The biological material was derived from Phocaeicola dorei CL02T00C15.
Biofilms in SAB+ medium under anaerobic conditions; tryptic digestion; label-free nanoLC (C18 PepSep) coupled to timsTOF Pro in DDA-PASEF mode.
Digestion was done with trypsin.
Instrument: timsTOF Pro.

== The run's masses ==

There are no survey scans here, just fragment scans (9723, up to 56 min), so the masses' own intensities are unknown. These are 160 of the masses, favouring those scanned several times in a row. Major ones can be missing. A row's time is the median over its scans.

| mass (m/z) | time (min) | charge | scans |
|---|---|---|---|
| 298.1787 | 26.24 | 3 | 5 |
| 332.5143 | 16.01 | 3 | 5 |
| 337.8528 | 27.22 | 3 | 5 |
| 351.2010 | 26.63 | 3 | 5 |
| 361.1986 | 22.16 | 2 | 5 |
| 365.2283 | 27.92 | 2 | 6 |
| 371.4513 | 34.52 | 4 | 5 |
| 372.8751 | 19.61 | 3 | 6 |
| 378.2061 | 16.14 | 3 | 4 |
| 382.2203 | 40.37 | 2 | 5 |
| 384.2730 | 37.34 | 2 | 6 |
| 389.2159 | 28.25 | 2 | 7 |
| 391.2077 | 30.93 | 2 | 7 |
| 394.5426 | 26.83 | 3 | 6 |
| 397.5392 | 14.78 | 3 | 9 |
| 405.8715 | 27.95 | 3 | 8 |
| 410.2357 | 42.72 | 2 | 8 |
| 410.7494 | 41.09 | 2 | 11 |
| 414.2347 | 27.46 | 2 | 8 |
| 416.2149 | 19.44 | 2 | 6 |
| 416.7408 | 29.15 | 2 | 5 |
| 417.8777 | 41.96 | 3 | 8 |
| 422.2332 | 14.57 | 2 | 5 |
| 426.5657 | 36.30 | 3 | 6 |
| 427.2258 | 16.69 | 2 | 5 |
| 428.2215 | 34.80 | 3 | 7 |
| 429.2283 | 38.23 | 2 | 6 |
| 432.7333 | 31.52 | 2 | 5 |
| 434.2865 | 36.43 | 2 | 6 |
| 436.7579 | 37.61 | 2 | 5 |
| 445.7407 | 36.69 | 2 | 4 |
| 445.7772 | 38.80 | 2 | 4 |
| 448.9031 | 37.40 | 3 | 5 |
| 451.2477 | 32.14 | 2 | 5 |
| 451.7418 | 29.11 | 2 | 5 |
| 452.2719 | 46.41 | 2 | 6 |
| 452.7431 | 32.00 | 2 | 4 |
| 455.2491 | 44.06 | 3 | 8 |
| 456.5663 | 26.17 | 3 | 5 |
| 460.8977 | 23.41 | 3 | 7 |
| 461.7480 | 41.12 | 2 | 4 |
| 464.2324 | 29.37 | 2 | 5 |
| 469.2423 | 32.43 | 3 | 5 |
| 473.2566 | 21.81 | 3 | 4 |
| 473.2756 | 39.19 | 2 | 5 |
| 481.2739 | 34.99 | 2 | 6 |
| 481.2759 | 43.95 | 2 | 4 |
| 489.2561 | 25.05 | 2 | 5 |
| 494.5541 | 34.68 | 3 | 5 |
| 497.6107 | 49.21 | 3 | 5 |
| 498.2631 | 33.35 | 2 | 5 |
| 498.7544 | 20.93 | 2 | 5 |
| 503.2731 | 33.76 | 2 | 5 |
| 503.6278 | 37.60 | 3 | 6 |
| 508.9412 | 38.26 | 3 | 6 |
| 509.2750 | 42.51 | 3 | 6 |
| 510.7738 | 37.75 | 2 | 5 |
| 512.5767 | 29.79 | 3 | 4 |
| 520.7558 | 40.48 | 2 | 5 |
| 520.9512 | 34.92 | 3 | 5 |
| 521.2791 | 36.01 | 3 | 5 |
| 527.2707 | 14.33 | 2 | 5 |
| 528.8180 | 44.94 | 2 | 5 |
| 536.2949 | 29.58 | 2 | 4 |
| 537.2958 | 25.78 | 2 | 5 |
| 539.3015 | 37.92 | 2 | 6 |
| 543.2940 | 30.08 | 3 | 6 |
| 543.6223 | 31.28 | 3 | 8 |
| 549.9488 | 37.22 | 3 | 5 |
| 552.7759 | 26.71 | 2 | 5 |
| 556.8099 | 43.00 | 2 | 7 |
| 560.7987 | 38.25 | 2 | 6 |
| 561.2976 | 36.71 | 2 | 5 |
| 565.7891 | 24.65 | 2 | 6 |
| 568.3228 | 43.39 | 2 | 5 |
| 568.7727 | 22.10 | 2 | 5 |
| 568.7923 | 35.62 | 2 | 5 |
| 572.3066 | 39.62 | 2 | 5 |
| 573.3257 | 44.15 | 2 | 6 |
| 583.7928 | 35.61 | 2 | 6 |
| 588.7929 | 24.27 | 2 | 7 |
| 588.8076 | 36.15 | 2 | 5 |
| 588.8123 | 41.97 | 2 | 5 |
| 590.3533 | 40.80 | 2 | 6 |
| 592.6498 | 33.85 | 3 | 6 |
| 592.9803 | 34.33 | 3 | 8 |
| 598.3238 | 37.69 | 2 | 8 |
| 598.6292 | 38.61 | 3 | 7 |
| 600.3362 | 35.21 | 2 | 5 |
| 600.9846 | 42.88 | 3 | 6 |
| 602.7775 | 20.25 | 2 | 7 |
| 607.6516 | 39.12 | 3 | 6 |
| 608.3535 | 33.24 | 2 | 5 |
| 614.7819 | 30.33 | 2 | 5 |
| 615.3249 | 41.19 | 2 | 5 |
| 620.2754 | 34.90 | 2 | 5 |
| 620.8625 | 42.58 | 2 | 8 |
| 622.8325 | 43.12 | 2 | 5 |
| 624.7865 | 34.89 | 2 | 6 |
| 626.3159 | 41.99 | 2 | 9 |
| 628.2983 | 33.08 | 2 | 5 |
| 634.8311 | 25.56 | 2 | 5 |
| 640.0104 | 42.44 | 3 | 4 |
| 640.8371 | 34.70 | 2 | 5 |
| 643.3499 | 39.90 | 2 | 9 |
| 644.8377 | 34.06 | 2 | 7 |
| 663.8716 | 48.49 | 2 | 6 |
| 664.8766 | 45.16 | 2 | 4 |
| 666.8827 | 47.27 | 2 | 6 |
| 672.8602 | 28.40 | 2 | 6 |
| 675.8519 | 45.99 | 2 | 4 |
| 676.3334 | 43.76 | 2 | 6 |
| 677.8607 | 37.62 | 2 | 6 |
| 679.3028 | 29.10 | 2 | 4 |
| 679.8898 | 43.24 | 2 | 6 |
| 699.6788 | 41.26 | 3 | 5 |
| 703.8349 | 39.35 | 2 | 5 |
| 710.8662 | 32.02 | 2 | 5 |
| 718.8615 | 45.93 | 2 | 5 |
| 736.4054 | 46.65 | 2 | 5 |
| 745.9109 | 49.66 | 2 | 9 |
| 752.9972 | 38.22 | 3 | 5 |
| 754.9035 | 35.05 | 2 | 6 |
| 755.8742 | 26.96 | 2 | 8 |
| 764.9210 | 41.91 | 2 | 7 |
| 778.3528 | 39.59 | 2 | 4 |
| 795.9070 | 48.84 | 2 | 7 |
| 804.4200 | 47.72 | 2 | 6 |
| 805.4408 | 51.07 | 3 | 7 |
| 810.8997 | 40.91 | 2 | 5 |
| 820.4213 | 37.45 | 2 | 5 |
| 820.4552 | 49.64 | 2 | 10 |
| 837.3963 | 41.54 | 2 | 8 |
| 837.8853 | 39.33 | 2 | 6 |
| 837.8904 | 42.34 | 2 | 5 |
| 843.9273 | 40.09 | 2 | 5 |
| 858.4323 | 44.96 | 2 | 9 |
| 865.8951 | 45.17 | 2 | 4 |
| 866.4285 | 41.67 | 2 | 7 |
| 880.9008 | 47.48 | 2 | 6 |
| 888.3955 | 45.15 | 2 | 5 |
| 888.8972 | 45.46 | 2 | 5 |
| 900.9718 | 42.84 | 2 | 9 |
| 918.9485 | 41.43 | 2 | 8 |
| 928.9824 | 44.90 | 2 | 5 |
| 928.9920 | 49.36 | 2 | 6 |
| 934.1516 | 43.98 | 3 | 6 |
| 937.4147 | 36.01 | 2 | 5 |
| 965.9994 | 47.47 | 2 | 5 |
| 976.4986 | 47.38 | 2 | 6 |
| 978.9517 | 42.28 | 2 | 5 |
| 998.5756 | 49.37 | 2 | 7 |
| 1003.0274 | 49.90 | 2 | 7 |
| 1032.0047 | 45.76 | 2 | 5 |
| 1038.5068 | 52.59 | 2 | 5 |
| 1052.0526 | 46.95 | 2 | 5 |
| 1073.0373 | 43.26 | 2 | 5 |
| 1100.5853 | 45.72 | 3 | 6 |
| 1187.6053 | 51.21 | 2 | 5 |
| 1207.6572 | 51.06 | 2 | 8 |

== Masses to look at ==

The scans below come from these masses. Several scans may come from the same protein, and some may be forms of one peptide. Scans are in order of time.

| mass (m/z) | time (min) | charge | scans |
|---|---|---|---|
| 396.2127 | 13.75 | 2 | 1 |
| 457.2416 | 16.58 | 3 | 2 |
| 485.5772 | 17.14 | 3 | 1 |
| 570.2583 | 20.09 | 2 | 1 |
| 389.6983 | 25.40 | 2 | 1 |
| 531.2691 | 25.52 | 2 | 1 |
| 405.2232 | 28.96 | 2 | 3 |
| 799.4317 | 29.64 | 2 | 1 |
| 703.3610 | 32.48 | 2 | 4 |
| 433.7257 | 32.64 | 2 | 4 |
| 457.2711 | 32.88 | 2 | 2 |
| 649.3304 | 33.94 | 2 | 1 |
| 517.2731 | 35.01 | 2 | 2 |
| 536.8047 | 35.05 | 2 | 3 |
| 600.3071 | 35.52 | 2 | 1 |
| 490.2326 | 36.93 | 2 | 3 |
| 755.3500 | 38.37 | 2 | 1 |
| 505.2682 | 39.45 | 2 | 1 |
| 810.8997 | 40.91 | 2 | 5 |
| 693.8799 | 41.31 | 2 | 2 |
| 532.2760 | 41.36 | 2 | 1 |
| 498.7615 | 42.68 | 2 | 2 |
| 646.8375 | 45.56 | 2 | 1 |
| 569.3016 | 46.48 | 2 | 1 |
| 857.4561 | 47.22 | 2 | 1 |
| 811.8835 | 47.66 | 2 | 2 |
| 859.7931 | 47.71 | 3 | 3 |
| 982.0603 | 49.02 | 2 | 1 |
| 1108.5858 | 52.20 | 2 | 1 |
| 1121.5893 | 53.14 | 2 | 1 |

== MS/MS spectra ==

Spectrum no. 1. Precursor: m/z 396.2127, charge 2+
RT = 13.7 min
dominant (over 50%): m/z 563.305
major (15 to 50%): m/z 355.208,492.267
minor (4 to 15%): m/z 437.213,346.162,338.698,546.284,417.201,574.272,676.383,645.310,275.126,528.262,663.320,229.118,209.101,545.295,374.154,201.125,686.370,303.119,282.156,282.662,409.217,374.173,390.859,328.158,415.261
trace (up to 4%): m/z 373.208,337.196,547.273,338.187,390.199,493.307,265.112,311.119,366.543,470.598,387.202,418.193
Peak assignments:
201.125 → a2+
209.101 → int. AH
229.118 → b2+
275.126 → int. HH
282.156 → y5++
337.196 → y3-H2O+
338.698 → y6++
346.162 → int. AHH
355.208 → y3+
387.202 → prec-H2O++
409.217 → a4+
417.201 → int. AHHA
437.213 → b4+
492.267 → y4+
563.305 → y5+
574.272 → b5+
645.310 → b6+
676.383 → y6+
Likeliest peptide: DLAHHAK
Chance of being right: 99%

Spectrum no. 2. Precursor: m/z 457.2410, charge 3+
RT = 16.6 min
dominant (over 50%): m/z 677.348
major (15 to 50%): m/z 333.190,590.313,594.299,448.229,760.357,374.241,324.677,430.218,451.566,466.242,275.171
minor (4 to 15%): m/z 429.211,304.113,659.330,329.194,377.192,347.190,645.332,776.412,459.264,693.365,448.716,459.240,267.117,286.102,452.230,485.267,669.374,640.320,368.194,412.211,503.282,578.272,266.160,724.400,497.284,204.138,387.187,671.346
Peak assignments:
204.138 → y2+
266.160 → b2+
275.171 → y3+
286.102 → int. SSE-H2O
304.113 → int. SSE
347.190 → b6++
374.241 → y4+
387.187 → int. SEVA
448.229 → b4-H2O+
451.566 → prec-NH3+++
466.242 → b4+
485.267 → y5-H2O+
503.282 → y5+
590.313 → y6+
594.299 → b5+
659.330 → y7-H2O+
677.348 → y7+
693.365 → b6+
776.412 → y8+
Likeliest peptide: HKAEQVSSEVAGK
Chance of being right: 99%

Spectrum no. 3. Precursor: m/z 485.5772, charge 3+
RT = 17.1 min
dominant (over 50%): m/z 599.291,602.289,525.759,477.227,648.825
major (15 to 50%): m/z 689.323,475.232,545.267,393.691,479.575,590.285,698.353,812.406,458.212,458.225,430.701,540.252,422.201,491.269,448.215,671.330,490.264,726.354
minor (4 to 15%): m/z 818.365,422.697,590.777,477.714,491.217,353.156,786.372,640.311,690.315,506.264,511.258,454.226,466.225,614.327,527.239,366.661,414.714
Peak assignments:
353.156 → int. THN
466.225 → y9-H2O++
475.232 → y9++
479.575 → prec-H2O+++
490.264 → y5+
506.264 → b5+
525.759 → y10++
590.285 → y11-H2O++
590.777 → y11-NH3++
599.291 → y11++
640.311 → y12-NH3++
648.825 → y12++
698.353 → y7+
812.406 → y8+
Likeliest peptide: GTVFTHNAHSNAAK
Chance of being right: 99%

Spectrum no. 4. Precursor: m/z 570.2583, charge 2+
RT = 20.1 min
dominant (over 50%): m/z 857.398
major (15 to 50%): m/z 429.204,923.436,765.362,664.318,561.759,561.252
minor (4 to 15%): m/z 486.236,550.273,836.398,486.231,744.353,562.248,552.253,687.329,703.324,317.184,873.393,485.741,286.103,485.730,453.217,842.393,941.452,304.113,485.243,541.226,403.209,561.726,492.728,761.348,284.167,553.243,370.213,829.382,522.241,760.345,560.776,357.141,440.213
Peak assignments:
286.103 → b3-H2O+
304.113 → b3+
357.141 → b4-H2O+
403.209 → y3+
453.217 → y8-H2O++
550.273 → y4+
561.252 → prec-H2O++
561.759 → prec-H2O++ M+1
664.318 → y5+
765.362 → y6+
836.398 → y7+
923.436 → y8+
Likeliest peptide: SESATNFNNR
Chance of being right: 99%

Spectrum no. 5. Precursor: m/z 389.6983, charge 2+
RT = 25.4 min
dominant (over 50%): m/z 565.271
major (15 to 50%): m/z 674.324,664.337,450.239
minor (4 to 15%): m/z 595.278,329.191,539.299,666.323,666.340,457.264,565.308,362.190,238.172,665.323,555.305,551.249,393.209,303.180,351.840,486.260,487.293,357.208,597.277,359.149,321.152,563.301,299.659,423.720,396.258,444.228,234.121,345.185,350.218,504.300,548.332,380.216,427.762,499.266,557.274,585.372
Peak assignments:
303.180 → y3+
450.239 → y4+
565.271 → y5+
664.337 → y6+
Likeliest peptide: NVDFAGR
Chance of being right: 80%

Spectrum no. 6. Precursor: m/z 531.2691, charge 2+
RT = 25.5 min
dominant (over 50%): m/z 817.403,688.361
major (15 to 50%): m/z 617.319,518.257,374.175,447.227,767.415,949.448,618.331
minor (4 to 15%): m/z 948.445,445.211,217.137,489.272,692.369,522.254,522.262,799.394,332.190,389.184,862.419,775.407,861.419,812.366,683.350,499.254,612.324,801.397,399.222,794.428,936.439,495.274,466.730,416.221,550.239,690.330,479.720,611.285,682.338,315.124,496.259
Peak assignments:
217.137 → a2+
332.190 → y3+
374.175 → b3+
445.211 → b4+
518.257 → y5+
522.262 → prec-H2O++
617.319 → y6+
688.361 → y7+
799.394 → y8-H2O+
817.403 → y8+
948.445 → y9+
Likeliest peptide: LMEAVADQGK
Chance of being right: 99%

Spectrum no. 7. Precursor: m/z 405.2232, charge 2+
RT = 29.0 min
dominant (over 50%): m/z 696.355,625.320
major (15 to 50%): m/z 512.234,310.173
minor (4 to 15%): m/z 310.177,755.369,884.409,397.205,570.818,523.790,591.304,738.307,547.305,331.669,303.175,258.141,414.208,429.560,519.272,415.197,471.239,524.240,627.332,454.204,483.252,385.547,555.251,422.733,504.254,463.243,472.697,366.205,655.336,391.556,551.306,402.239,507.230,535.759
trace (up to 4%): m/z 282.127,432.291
Peak assignments:
310.177 → y2+
397.205 → y3+
512.234 → y4+
625.320 → y5+
696.355 → y6+
Likeliest peptide: IAIDSYK
Chance of being right: 99%

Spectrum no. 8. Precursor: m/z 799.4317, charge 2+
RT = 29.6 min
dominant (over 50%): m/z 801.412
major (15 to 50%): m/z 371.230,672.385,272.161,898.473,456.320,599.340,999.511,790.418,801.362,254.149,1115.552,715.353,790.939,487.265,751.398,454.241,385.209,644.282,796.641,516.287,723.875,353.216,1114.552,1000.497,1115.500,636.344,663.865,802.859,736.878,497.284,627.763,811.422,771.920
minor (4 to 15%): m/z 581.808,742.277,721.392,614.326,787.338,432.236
Peak assignments:
254.149 → b3-H2O+
272.161 → b3+
353.216 → b4-H2O+
371.230 → b4+
516.287 → y5+
581.808 → b11-NH3++
599.340 → b6+
614.326 → y11++
663.865 → y12++
672.385 → y6+
790.418 → prec-H2O++
801.412 → y7+
898.473 → y8+
999.511 → y9+
1114.552 → y10+
Likeliest peptide: GTIVIDTPERPSGQK
Chance of being right: 99%

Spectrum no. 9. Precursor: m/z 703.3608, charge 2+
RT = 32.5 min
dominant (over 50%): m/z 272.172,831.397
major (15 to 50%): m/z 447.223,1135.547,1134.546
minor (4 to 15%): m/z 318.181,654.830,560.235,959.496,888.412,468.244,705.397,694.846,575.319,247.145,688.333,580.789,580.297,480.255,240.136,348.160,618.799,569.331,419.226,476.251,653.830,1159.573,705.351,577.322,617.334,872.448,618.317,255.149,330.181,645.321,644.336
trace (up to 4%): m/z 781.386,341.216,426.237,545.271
Peak assignments:
247.145 → b2+
255.149 → y2-NH3+
272.172 → y2+
318.181 → b3+
419.226 → a4+
426.237 → int. AEKP
447.223 → b4+
476.251 → int. FAEK
480.255 → y8++
560.235 → int. PAEFD
575.319 → b5+
580.297 → y10++
645.321 → y11-NH3++
653.830 → y11++
694.846 → prec-NH3++
831.397 → y7+
872.448 → b8+
959.496 → y8+
1134.546 → b10+
1135.547 → b10+ M+1
1159.573 → y10+
Likeliest peptide: VFAEKPAEFDPR
Chance of being right: 99%

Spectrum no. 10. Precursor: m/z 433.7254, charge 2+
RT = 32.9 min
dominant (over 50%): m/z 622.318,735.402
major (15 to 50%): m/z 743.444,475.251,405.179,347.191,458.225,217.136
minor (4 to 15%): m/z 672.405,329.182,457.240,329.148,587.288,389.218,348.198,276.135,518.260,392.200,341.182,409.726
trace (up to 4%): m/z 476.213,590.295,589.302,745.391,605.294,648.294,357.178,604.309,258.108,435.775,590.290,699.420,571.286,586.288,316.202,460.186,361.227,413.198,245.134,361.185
Peak assignments:
217.136 → a2+
245.134 → b2+
258.108 → int. QE
276.135 → int. FQ
329.148 → int. QEA
329.182 → y3-H2O+
347.191 → y3+
389.218 → int. LFQ
392.200 → b3+
405.179 → int. FQE
457.240 → y4-H2O+
458.225 → y4-NH3+
475.251 → y4+
476.213 → int. FQEA
518.260 → int. LFQE
604.309 → y5-H2O+
605.294 → y5-NH3+
622.318 → y5+
735.402 → y6+
Likeliest peptide: MLFQEAK
Chance of being right: 98%

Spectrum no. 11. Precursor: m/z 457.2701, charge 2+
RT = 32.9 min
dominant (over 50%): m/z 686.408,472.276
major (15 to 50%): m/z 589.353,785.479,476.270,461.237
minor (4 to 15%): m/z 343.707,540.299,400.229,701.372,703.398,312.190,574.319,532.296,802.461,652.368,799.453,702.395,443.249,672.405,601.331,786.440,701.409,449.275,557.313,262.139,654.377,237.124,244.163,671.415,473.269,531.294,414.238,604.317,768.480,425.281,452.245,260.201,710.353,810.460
Peak assignments:
262.139 → y2+
312.190 → int. PLT
343.707 → y6++
443.249 → int. LTLD
476.270 → y4+
540.299 → int. PLTLD
589.353 → y5+
686.408 → y6+
785.479 → y7+
Likeliest peptide: QVPLTLDK
Chance of being right: 99%

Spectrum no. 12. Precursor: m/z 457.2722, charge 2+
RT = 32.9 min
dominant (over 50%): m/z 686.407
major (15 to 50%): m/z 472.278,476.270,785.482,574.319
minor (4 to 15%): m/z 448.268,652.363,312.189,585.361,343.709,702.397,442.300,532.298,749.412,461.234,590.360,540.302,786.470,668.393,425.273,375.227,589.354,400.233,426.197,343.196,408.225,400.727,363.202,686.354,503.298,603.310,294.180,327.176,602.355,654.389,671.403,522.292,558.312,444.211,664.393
The same precursor as scan 11 and at about the same time. Shared peaks include that scan's y4+, y5+, y6+, y6++ and y7+.
Peak assignments:
343.709 → y6++
375.227 → y3+
425.273 → int. PLTL
448.268 → prec-H2O++
476.270 → y4+
522.292 → b5-NH3+
540.302 → int. PLTLD
589.354 → y5+
668.393 → y6-H2O+
686.407 → y6+
749.412 → b7-H2O+
785.482 → y7+
Likeliest peptide: QVPLTLDK
Chance of being right: 98%

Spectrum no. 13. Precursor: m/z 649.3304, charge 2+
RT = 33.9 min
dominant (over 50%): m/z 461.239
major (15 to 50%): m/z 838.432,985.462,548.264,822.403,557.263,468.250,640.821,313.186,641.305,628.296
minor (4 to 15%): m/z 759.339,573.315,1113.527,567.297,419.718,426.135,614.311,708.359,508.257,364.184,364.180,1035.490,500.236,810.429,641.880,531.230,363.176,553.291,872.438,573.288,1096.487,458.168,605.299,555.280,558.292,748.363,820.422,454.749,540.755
Peak assignments:
313.186 → b3+
548.264 → y9-H2O++
557.263 → y9++
605.299 → y10-NH3++
640.821 → prec-NH3++
708.359 → y6+
822.403 → y7+
985.462 → y8+
1096.487 → y9-NH3+
1113.527 → y9+
Likeliest peptide: AIQYNSMEITK
Chance of being right: 90%

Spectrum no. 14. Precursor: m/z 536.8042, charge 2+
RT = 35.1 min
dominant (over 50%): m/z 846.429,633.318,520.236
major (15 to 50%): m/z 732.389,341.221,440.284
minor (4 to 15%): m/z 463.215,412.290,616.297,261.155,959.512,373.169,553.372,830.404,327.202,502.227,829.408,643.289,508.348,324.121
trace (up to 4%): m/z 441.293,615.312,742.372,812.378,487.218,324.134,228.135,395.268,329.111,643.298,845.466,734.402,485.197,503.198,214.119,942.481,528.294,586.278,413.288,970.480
Peak assignments:
214.119 → int. NV
228.135 → int. IN
261.155 → y2+
327.202 → int. INV
341.221 → b3+
373.169 → int. LGSD
412.290 → a4+
440.284 → b4+
463.215 → y4+
502.227 → y5-H2O+
520.236 → y5+
528.294 → prec-NH3++
553.372 → b5+
615.312 → y6-H2O+
616.297 → y6-NH3+
633.318 → y6+
732.389 → y7+
829.408 → y8-NH3+
846.429 → y8+
942.481 → y9-NH3+
959.512 → y9+
Likeliest peptide: IINVLGSDNK
Chance of being right: 99%

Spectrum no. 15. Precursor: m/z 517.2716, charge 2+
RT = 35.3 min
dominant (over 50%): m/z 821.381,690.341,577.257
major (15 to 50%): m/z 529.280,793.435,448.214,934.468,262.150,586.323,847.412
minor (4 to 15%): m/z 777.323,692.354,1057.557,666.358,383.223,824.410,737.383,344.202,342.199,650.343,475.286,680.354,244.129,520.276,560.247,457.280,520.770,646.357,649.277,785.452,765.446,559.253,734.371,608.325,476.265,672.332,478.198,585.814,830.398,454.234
Peak assignments:
262.150 → y2+
344.202 → b3+
448.214 → y4+
457.280 → b4+
577.257 → y5+
586.323 → b5+
672.332 → y6-H2O+
690.341 → y6+
821.381 → y7+
934.468 → y8+
Likeliest peptide: VLMLEADSR
Chance of being right: 99%

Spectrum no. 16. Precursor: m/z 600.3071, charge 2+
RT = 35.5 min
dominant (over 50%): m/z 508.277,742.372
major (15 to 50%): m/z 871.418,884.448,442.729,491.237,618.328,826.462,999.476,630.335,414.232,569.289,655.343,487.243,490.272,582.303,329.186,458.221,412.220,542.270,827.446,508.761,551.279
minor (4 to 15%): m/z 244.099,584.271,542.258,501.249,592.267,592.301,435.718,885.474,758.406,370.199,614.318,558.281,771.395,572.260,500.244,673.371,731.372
Peak assignments:
329.186 → b3+
458.221 → b4+
490.272 → y4-H2O+
491.237 → y8-H2O++
500.244 → y8++
508.277 → y4+
655.343 → y5+
742.372 → y6+
871.418 → y7+
999.476 → y8+
Likeliest peptide: SLQESFPTYK
Chance of being right: 90%

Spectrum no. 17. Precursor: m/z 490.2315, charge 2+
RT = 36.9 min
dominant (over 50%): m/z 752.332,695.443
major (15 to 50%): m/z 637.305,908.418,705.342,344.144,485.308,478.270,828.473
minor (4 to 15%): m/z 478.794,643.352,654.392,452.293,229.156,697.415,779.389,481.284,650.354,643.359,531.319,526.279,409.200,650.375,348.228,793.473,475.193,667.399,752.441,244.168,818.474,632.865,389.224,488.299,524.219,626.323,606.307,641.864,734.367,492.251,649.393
Peak assignments:
344.144 → int. DID
409.200 → y3+
524.219 → y4+
637.305 → y5+
752.332 → y6+
908.418 → y8+
Likeliest peptide: AGVDIDMMK
Chance of being right: 99%

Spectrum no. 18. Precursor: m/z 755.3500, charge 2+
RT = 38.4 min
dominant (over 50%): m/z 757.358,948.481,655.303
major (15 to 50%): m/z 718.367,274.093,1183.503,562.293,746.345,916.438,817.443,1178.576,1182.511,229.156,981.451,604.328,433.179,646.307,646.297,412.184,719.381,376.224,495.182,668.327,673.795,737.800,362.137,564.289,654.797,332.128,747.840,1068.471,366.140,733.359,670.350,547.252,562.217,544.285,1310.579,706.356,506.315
Peak assignments:
332.128 → b3+
362.137 → int. EMT
376.224 → y3+
433.179 → b4+
562.217 → b5+
604.328 → y5+
646.307 → y11-H2O++
655.303 → y11++
718.367 → y6+
746.345 → prec-H2O++
817.443 → y7+
948.481 → y8+
1178.576 → y10+
Likeliest peptide: AEMTEMVNDLQTK
Chance of being right: 99%

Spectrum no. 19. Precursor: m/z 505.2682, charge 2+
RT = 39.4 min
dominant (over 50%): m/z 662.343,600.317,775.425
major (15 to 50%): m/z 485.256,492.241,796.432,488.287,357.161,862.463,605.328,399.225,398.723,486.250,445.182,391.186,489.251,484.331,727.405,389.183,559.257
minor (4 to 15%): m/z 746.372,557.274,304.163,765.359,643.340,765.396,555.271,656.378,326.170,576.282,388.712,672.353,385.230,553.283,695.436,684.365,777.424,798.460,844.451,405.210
Peak assignments:
304.163 → y2+
405.210 → b4+
492.241 → y4+
605.328 → b6+
662.343 → y6+
775.425 → y7+
844.451 → y8-H2O+
862.463 → y8+
Likeliest peptide: FSLGLSTER
Chance of being right: 99%

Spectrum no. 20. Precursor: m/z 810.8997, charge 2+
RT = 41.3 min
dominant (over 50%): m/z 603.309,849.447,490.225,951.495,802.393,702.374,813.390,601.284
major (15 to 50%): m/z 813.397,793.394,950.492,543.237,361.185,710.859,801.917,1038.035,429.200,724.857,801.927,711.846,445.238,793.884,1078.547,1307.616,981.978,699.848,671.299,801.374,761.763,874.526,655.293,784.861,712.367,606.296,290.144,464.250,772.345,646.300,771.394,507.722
Peak assignments:
290.144 → y2+
361.185 → y3+
429.200 → b4+
490.225 → y4+
543.237 → b5+
603.309 → y5+
671.299 → b6+
702.374 → y6+
710.859 → y12++
772.345 → b7+
802.393 → prec-NH3++
849.447 → y7+
950.492 → y8+
1078.547 → y9+
1307.616 → y11+
Likeliest peptide: EAIDNQTFVLEADR
Chance of being right: 99%

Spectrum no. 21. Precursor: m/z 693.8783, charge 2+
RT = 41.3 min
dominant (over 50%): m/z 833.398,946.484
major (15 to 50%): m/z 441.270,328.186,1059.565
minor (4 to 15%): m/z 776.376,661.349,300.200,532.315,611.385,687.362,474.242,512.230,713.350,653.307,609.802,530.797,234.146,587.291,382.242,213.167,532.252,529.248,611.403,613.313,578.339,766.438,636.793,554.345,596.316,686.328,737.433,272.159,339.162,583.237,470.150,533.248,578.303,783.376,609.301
Peak assignments:
328.186 → int. IN[+0.9840]V
441.270 → b4+
776.376 → y7+
833.398 → y8+
946.484 → y9+
Likeliest peptide: IIN[+0.9840]VLGSDNKLAE
Chance of being right: 70%

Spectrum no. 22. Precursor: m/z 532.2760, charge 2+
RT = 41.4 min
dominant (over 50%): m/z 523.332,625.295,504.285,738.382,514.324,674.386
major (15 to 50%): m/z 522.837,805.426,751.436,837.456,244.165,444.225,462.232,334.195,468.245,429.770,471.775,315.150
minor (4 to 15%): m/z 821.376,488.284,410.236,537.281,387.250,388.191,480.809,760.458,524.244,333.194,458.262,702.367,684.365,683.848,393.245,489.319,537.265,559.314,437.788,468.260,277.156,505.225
Peak assignments:
333.194 → y2+
444.225 → y3-H2O+
462.232 → y3+
625.295 → y4+
738.382 → y5+
837.456 → y6+
Likeliest peptide: EPVIYEWK
Chance of being right: 95%

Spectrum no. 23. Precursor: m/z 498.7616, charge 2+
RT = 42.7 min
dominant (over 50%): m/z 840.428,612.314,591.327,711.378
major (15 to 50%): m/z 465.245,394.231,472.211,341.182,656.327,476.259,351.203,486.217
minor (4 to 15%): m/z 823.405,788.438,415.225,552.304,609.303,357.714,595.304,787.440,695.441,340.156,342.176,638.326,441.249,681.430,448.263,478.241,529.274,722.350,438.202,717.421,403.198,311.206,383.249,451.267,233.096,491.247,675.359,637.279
Peak assignments:
351.203 → y3+
465.245 → y4+
612.314 → y5+
711.378 → y6+
823.405 → y7-NH3+
840.428 → y7+
Likeliest peptide: GVEVFNFGK
Chance of being right: 99%

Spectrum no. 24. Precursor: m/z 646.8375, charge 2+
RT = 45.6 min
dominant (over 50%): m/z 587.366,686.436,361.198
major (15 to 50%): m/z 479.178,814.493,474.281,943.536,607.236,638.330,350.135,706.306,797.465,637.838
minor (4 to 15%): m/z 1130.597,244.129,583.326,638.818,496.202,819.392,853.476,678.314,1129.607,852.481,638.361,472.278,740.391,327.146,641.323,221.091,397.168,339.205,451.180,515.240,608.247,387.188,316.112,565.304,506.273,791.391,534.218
Peak assignments:
221.091 → b2+
316.112 → int. GEE
350.135 → b3+
361.198 → y2+
451.180 → a4+
474.281 → y3+
479.178 → b4+
565.304 → y9++
587.366 → y4+
607.236 → b5+
678.314 → a6+
686.436 → y5+
706.306 → b6+
791.391 → a7+
797.465 → y6-NH3+
814.493 → y6+
819.392 → b7+
943.536 → y7+
1129.607 → y9+
Likeliest peptide: YGEEQVLIWR
Chance of being right: 99%

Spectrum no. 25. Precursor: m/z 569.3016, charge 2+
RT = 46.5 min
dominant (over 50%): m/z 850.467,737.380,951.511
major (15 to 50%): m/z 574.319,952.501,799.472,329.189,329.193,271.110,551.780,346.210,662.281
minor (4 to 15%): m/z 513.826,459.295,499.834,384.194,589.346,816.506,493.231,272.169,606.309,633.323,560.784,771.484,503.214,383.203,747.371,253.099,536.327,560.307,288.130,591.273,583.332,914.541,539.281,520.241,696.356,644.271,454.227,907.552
Peak assignments:
288.130 → b2+
346.210 → y3+
383.203 → b3-H2O+
459.295 → y4+
493.231 → int. TLYD
520.241 → int. YDLQ
560.784 → prec-NH3++
574.319 → y5+
737.380 → y6+
850.467 → y7+
951.511 → y8+
Likeliest peptide: WTLYDLQAK
Chance of being right: 99%

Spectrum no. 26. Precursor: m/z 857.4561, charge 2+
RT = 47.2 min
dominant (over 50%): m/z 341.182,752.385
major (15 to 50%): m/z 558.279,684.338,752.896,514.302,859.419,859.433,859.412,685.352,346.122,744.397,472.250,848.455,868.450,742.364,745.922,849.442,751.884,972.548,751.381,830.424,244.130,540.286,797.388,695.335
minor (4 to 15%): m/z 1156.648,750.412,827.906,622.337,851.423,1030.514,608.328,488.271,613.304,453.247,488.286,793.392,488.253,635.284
Peak assignments:
514.302 → y4+
558.279 → b5+
622.337 → y11++
742.364 → b7+
751.381 → y13++
751.884 → y13++ M+1
848.455 → prec-H2O++
972.548 → y8+
1156.648 → y10+
Likeliest peptide: IVEESPSPFLTPELR
Chance of being right: 90%

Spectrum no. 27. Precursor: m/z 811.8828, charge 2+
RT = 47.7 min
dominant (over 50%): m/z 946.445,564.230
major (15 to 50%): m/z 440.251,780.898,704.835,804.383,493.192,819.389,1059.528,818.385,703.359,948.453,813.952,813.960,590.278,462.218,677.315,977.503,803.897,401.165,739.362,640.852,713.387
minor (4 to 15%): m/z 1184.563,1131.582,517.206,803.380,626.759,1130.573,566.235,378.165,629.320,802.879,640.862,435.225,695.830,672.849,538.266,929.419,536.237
Peak assignments:
378.165 → b3+
462.218 → y4+
493.192 → b4+
536.237 → a5+
564.230 → b5+
590.278 → y5+
677.315 → b6+
695.830 → y12-H2O++
703.359 → y6+
704.835 → y12++
802.879 → prec-H2O++
803.380 → prec-H2O++ M+1
818.385 → y7+
819.389 → y7+ M+1
929.419 → y8-NH3+
946.445 → y8+
1059.528 → y9+
1130.573 → y10+
1131.582 → y10+ M+1
Likeliest peptide: DVYDAIQDLQEDAK
Chance of being right: 99%

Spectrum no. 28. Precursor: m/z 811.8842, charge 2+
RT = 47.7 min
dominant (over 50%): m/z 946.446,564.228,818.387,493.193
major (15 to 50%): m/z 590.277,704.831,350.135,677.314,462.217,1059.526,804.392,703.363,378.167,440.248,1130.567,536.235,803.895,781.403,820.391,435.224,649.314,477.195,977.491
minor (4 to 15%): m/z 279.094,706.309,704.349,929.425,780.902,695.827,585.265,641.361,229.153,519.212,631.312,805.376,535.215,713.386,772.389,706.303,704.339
Same precursor as scan 27 and at about the same time. The peaks in common include that scan's y4+, y5+, y6+, y7+, y8+, y9+, y10+ and y12++.
Peak assignments:
279.094 → int. YD
350.135 → int. YDA
378.167 → b3+
462.217 → y4+
493.193 → b4+
536.235 → a5+
564.228 → b5+
590.277 → y5+
649.314 → a6+
677.314 → b6+
695.827 → y12-H2O++
703.363 → y6+
704.831 → y12++
805.376 → b7+
818.387 → y7+
929.425 → y8-NH3+
946.446 → y8+
1059.526 → y9+
1130.567 → y10+
Likeliest peptide: DVYDAIQDLQEDAK
Chance of being right: 99%

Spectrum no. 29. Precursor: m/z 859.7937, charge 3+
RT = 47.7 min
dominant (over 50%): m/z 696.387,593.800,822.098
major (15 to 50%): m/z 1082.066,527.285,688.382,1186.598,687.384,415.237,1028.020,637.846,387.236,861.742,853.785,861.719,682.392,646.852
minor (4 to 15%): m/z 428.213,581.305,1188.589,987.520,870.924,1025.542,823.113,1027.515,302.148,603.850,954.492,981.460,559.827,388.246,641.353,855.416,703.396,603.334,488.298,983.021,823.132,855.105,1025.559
Peak assignments:
302.148 → int. PGF
387.236 → a4+
415.237 → b4+
559.827 → b11++
593.800 → y10++
603.334 → b12++
637.846 → b13-H2O++
646.852 → b13++
687.384 → b14-H2O++
696.387 → b14++
703.396 → y6+
822.098 → y23+++
853.785 → prec-H2O+++
870.924 → y16++
987.520 → b19++
1082.066 → y20++
1186.598 → y10+
Likeliest peptide: LPGFPIVLHGSSSVPQEEVETINK
Chance of being right: 90%

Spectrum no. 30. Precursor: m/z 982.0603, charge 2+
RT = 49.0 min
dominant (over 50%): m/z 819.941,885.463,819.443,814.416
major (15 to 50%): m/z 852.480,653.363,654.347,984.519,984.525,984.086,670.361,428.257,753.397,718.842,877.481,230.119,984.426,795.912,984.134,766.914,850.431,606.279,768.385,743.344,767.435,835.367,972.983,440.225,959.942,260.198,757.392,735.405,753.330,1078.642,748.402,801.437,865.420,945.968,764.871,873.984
Peak assignments:
260.198 → y2+
735.405 → y15++
767.435 → b8+
814.416 → y8+
819.443 → y17++
819.941 → y17++ M+1
885.463 → y9+
984.525 → y10+
1078.642 → b11+
Likeliest peptide: LVLPAEGSIVVAPADEAALK
Chance of being right: 85%

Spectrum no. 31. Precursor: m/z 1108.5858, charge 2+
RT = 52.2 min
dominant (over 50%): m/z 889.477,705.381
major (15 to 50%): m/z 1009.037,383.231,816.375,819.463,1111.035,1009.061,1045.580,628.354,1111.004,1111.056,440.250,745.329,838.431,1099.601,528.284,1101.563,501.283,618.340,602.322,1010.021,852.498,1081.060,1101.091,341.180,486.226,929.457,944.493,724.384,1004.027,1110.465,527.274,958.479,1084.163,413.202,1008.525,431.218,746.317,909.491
Peak assignments:
413.202 → b4-H2O+
431.218 → b4+
618.340 → y5+
705.381 → y6+
745.329 → b8+
816.375 → b9+
929.457 → b10+
1008.525 → y19++
1045.580 → y9+
1099.601 → prec-H2O++
Likeliest peptide: TVETAGADALEINILSLQTEK
Chance of being right: 90%

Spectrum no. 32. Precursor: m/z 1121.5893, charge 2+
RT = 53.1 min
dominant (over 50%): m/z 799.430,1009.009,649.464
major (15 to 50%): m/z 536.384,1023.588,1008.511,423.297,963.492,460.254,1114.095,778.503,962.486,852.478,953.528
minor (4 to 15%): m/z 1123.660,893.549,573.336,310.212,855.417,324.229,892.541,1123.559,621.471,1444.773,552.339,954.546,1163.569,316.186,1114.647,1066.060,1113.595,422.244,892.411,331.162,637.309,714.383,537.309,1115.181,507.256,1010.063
Peak assignments:
310.212 → int. LPV
324.229 → b3+
423.297 → b4+
460.254 → y4+
536.384 → b5+
552.339 → int. PVLIE
573.336 → y5+
621.471 → a6+
649.464 → b6+
778.503 → b7+
799.430 → y7+
892.541 → b8+
962.486 → y8+
1008.511 → y18++
1023.588 → b9+
Likeliest peptide: LLPVLIENMGEAYPELNAQK
Chance of being right: 99%

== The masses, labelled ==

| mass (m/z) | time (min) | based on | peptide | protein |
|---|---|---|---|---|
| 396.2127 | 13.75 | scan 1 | DLAHHAK | YtxH domain-containing protein (A0A076IWA2) |
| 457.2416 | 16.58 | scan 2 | HKAEQVSSEVAGK | YtxH domain-containing protein (A0A076IWA2) |
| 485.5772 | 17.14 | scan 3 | GTVFTHNAHSNAAK | Glutamate decarboxylase (A0AA37KL58) |
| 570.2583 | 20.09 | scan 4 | SESATNFNNR | glsA |
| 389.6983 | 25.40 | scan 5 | NVDFAGR (uncertain) | 3'-5' exonuclease (A0A076J7G2), if the peptide is right |
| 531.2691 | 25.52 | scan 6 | LMEAVADQGK | gpmA |
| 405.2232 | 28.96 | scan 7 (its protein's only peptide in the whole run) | IAIDSYK | Cytosol non-specific dipeptidase (A0AA37KN15) (rests on one peptide) |
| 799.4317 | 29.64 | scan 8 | GTIVIDTPERPSGQK | Gfo/Idh/MocA family oxidoreductase (A0AA95HX65) |
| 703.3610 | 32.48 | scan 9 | VFAEKPAEFDPR | Class II fructose-1,6-bisphosphate aldolase (A0A076IW67) |
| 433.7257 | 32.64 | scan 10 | MLFQEAK | DUF4251 domain-containing protein (A0A5C6LI84) |
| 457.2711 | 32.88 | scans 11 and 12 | QVPLTLDK | Glutamate decarboxylase (A0AA37KL58) |
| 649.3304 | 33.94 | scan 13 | AIQYNSMEITK | Glutamate decarboxylase (A0AA37KL58) |
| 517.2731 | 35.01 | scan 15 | VLMLEADSR | rpoA |
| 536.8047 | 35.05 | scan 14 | IINVLGSDNK | Class II fructose-1,6-bisphosphate aldolase (A0A076IW67) |
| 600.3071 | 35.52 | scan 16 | SLQESFPTYK | Nitroreductase (A0A076IM69) |
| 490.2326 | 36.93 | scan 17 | AGVDIDMMK | 3'-5' exonuclease (A0A076J7G2) |
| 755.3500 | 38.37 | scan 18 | AEMTEMVNDLQTK | RagB/SusD family nutrient uptake outer membrane protein (A0AA95KX24) |
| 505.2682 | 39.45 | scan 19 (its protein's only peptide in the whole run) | FSLGLSTER | ispE (rests on one peptide) |
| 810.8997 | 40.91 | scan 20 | EAIDNQTFVLEADR | DUF4251 domain-containing protein (A0A5C6LI84) |
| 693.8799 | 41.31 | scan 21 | IIN[+0.9840]VLGSDNKLAE (uncertain) | Class II fructose-1,6-bisphosphate aldolase (A0A076IW67), if the peptide is right |
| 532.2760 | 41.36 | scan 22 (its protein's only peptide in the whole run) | EPVIYEWK | DUF3256 family protein (A0A412YX01) (rests on one peptide) |
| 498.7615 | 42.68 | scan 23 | GVEVFNFGK | 3'-5' exonuclease (A0A076J7G2) |
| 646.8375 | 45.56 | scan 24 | YGEEQVLIWR | gpmA |
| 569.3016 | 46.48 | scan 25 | WTLYDLQAK | Glutamate decarboxylase (A0AA37KL58) |
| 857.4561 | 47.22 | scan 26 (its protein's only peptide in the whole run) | IVEESPSPFLTPELR | accC (rests on one peptide) |
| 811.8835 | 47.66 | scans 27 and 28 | DVYDAIQDLQEDAK | YtxH domain-containing protein (A0A076IWA2) |
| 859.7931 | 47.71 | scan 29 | LPGFPIVLHGSSSVPQEEVETINK | Class II fructose-1,6-bisphosphate aldolase (A0A076IW67) |
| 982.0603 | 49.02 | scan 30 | LVLPAEGSIVVAPADEAALK | Family 20 glycosylhydrolase (A0A858XT91) |
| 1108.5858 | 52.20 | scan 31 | TVETAGADALEINILSLQTEK | Diguanylate cyclase (A0AA37KIR3) |
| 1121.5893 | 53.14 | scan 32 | LLPVLIENMGEAYPELNAQK | alaS |

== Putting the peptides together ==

- Scans 1, 2, 27 and 28: 3 peptides of YtxH domain-containing protein (CE91St7_44920, A0A076IWA2). These scans cover residues 35-68 of its 86 residues.
- Scans 3, 11, 12, 13 and 25: 4 peptides of Glutamate decarboxylase (CE91St7_43000, A0AA37KL58). These scans cover residues 179-186, 341-351, 389-397 and 468-481 of its 482 residues.
- Scans 6 and 24: 2 peptides of 2,3-bisphosphoglycerate-dependent phosphoglycerate mutase (gpmA, A0AA37NHI8). These scans cover residues 116-125 and 248-257 of its 264 residues.
- Scans 9, 14 and 29: 3 peptides of Class II fructose-1,6-bisphosphate aldolase (CE91St7_19430, A0A076IW67). These scans cover residues 226-249, 293-304 and 322-331 of its 334 residues. Scan 21 may belong here too.
- Scans 10 and 20: 2 peptides of DUF4251 domain-containing protein (FSA04_00540, A0A5C6LI84). These scans cover residues 43-63 of its 185 residues.
- Scans 17 and 23: 2 peptides of 3'-5' exonuclease (CE91St7_32860, A0A076J7G2). These scans cover residues 110-118 and 205-213 of its 258 residues. Scan 5 may belong here too.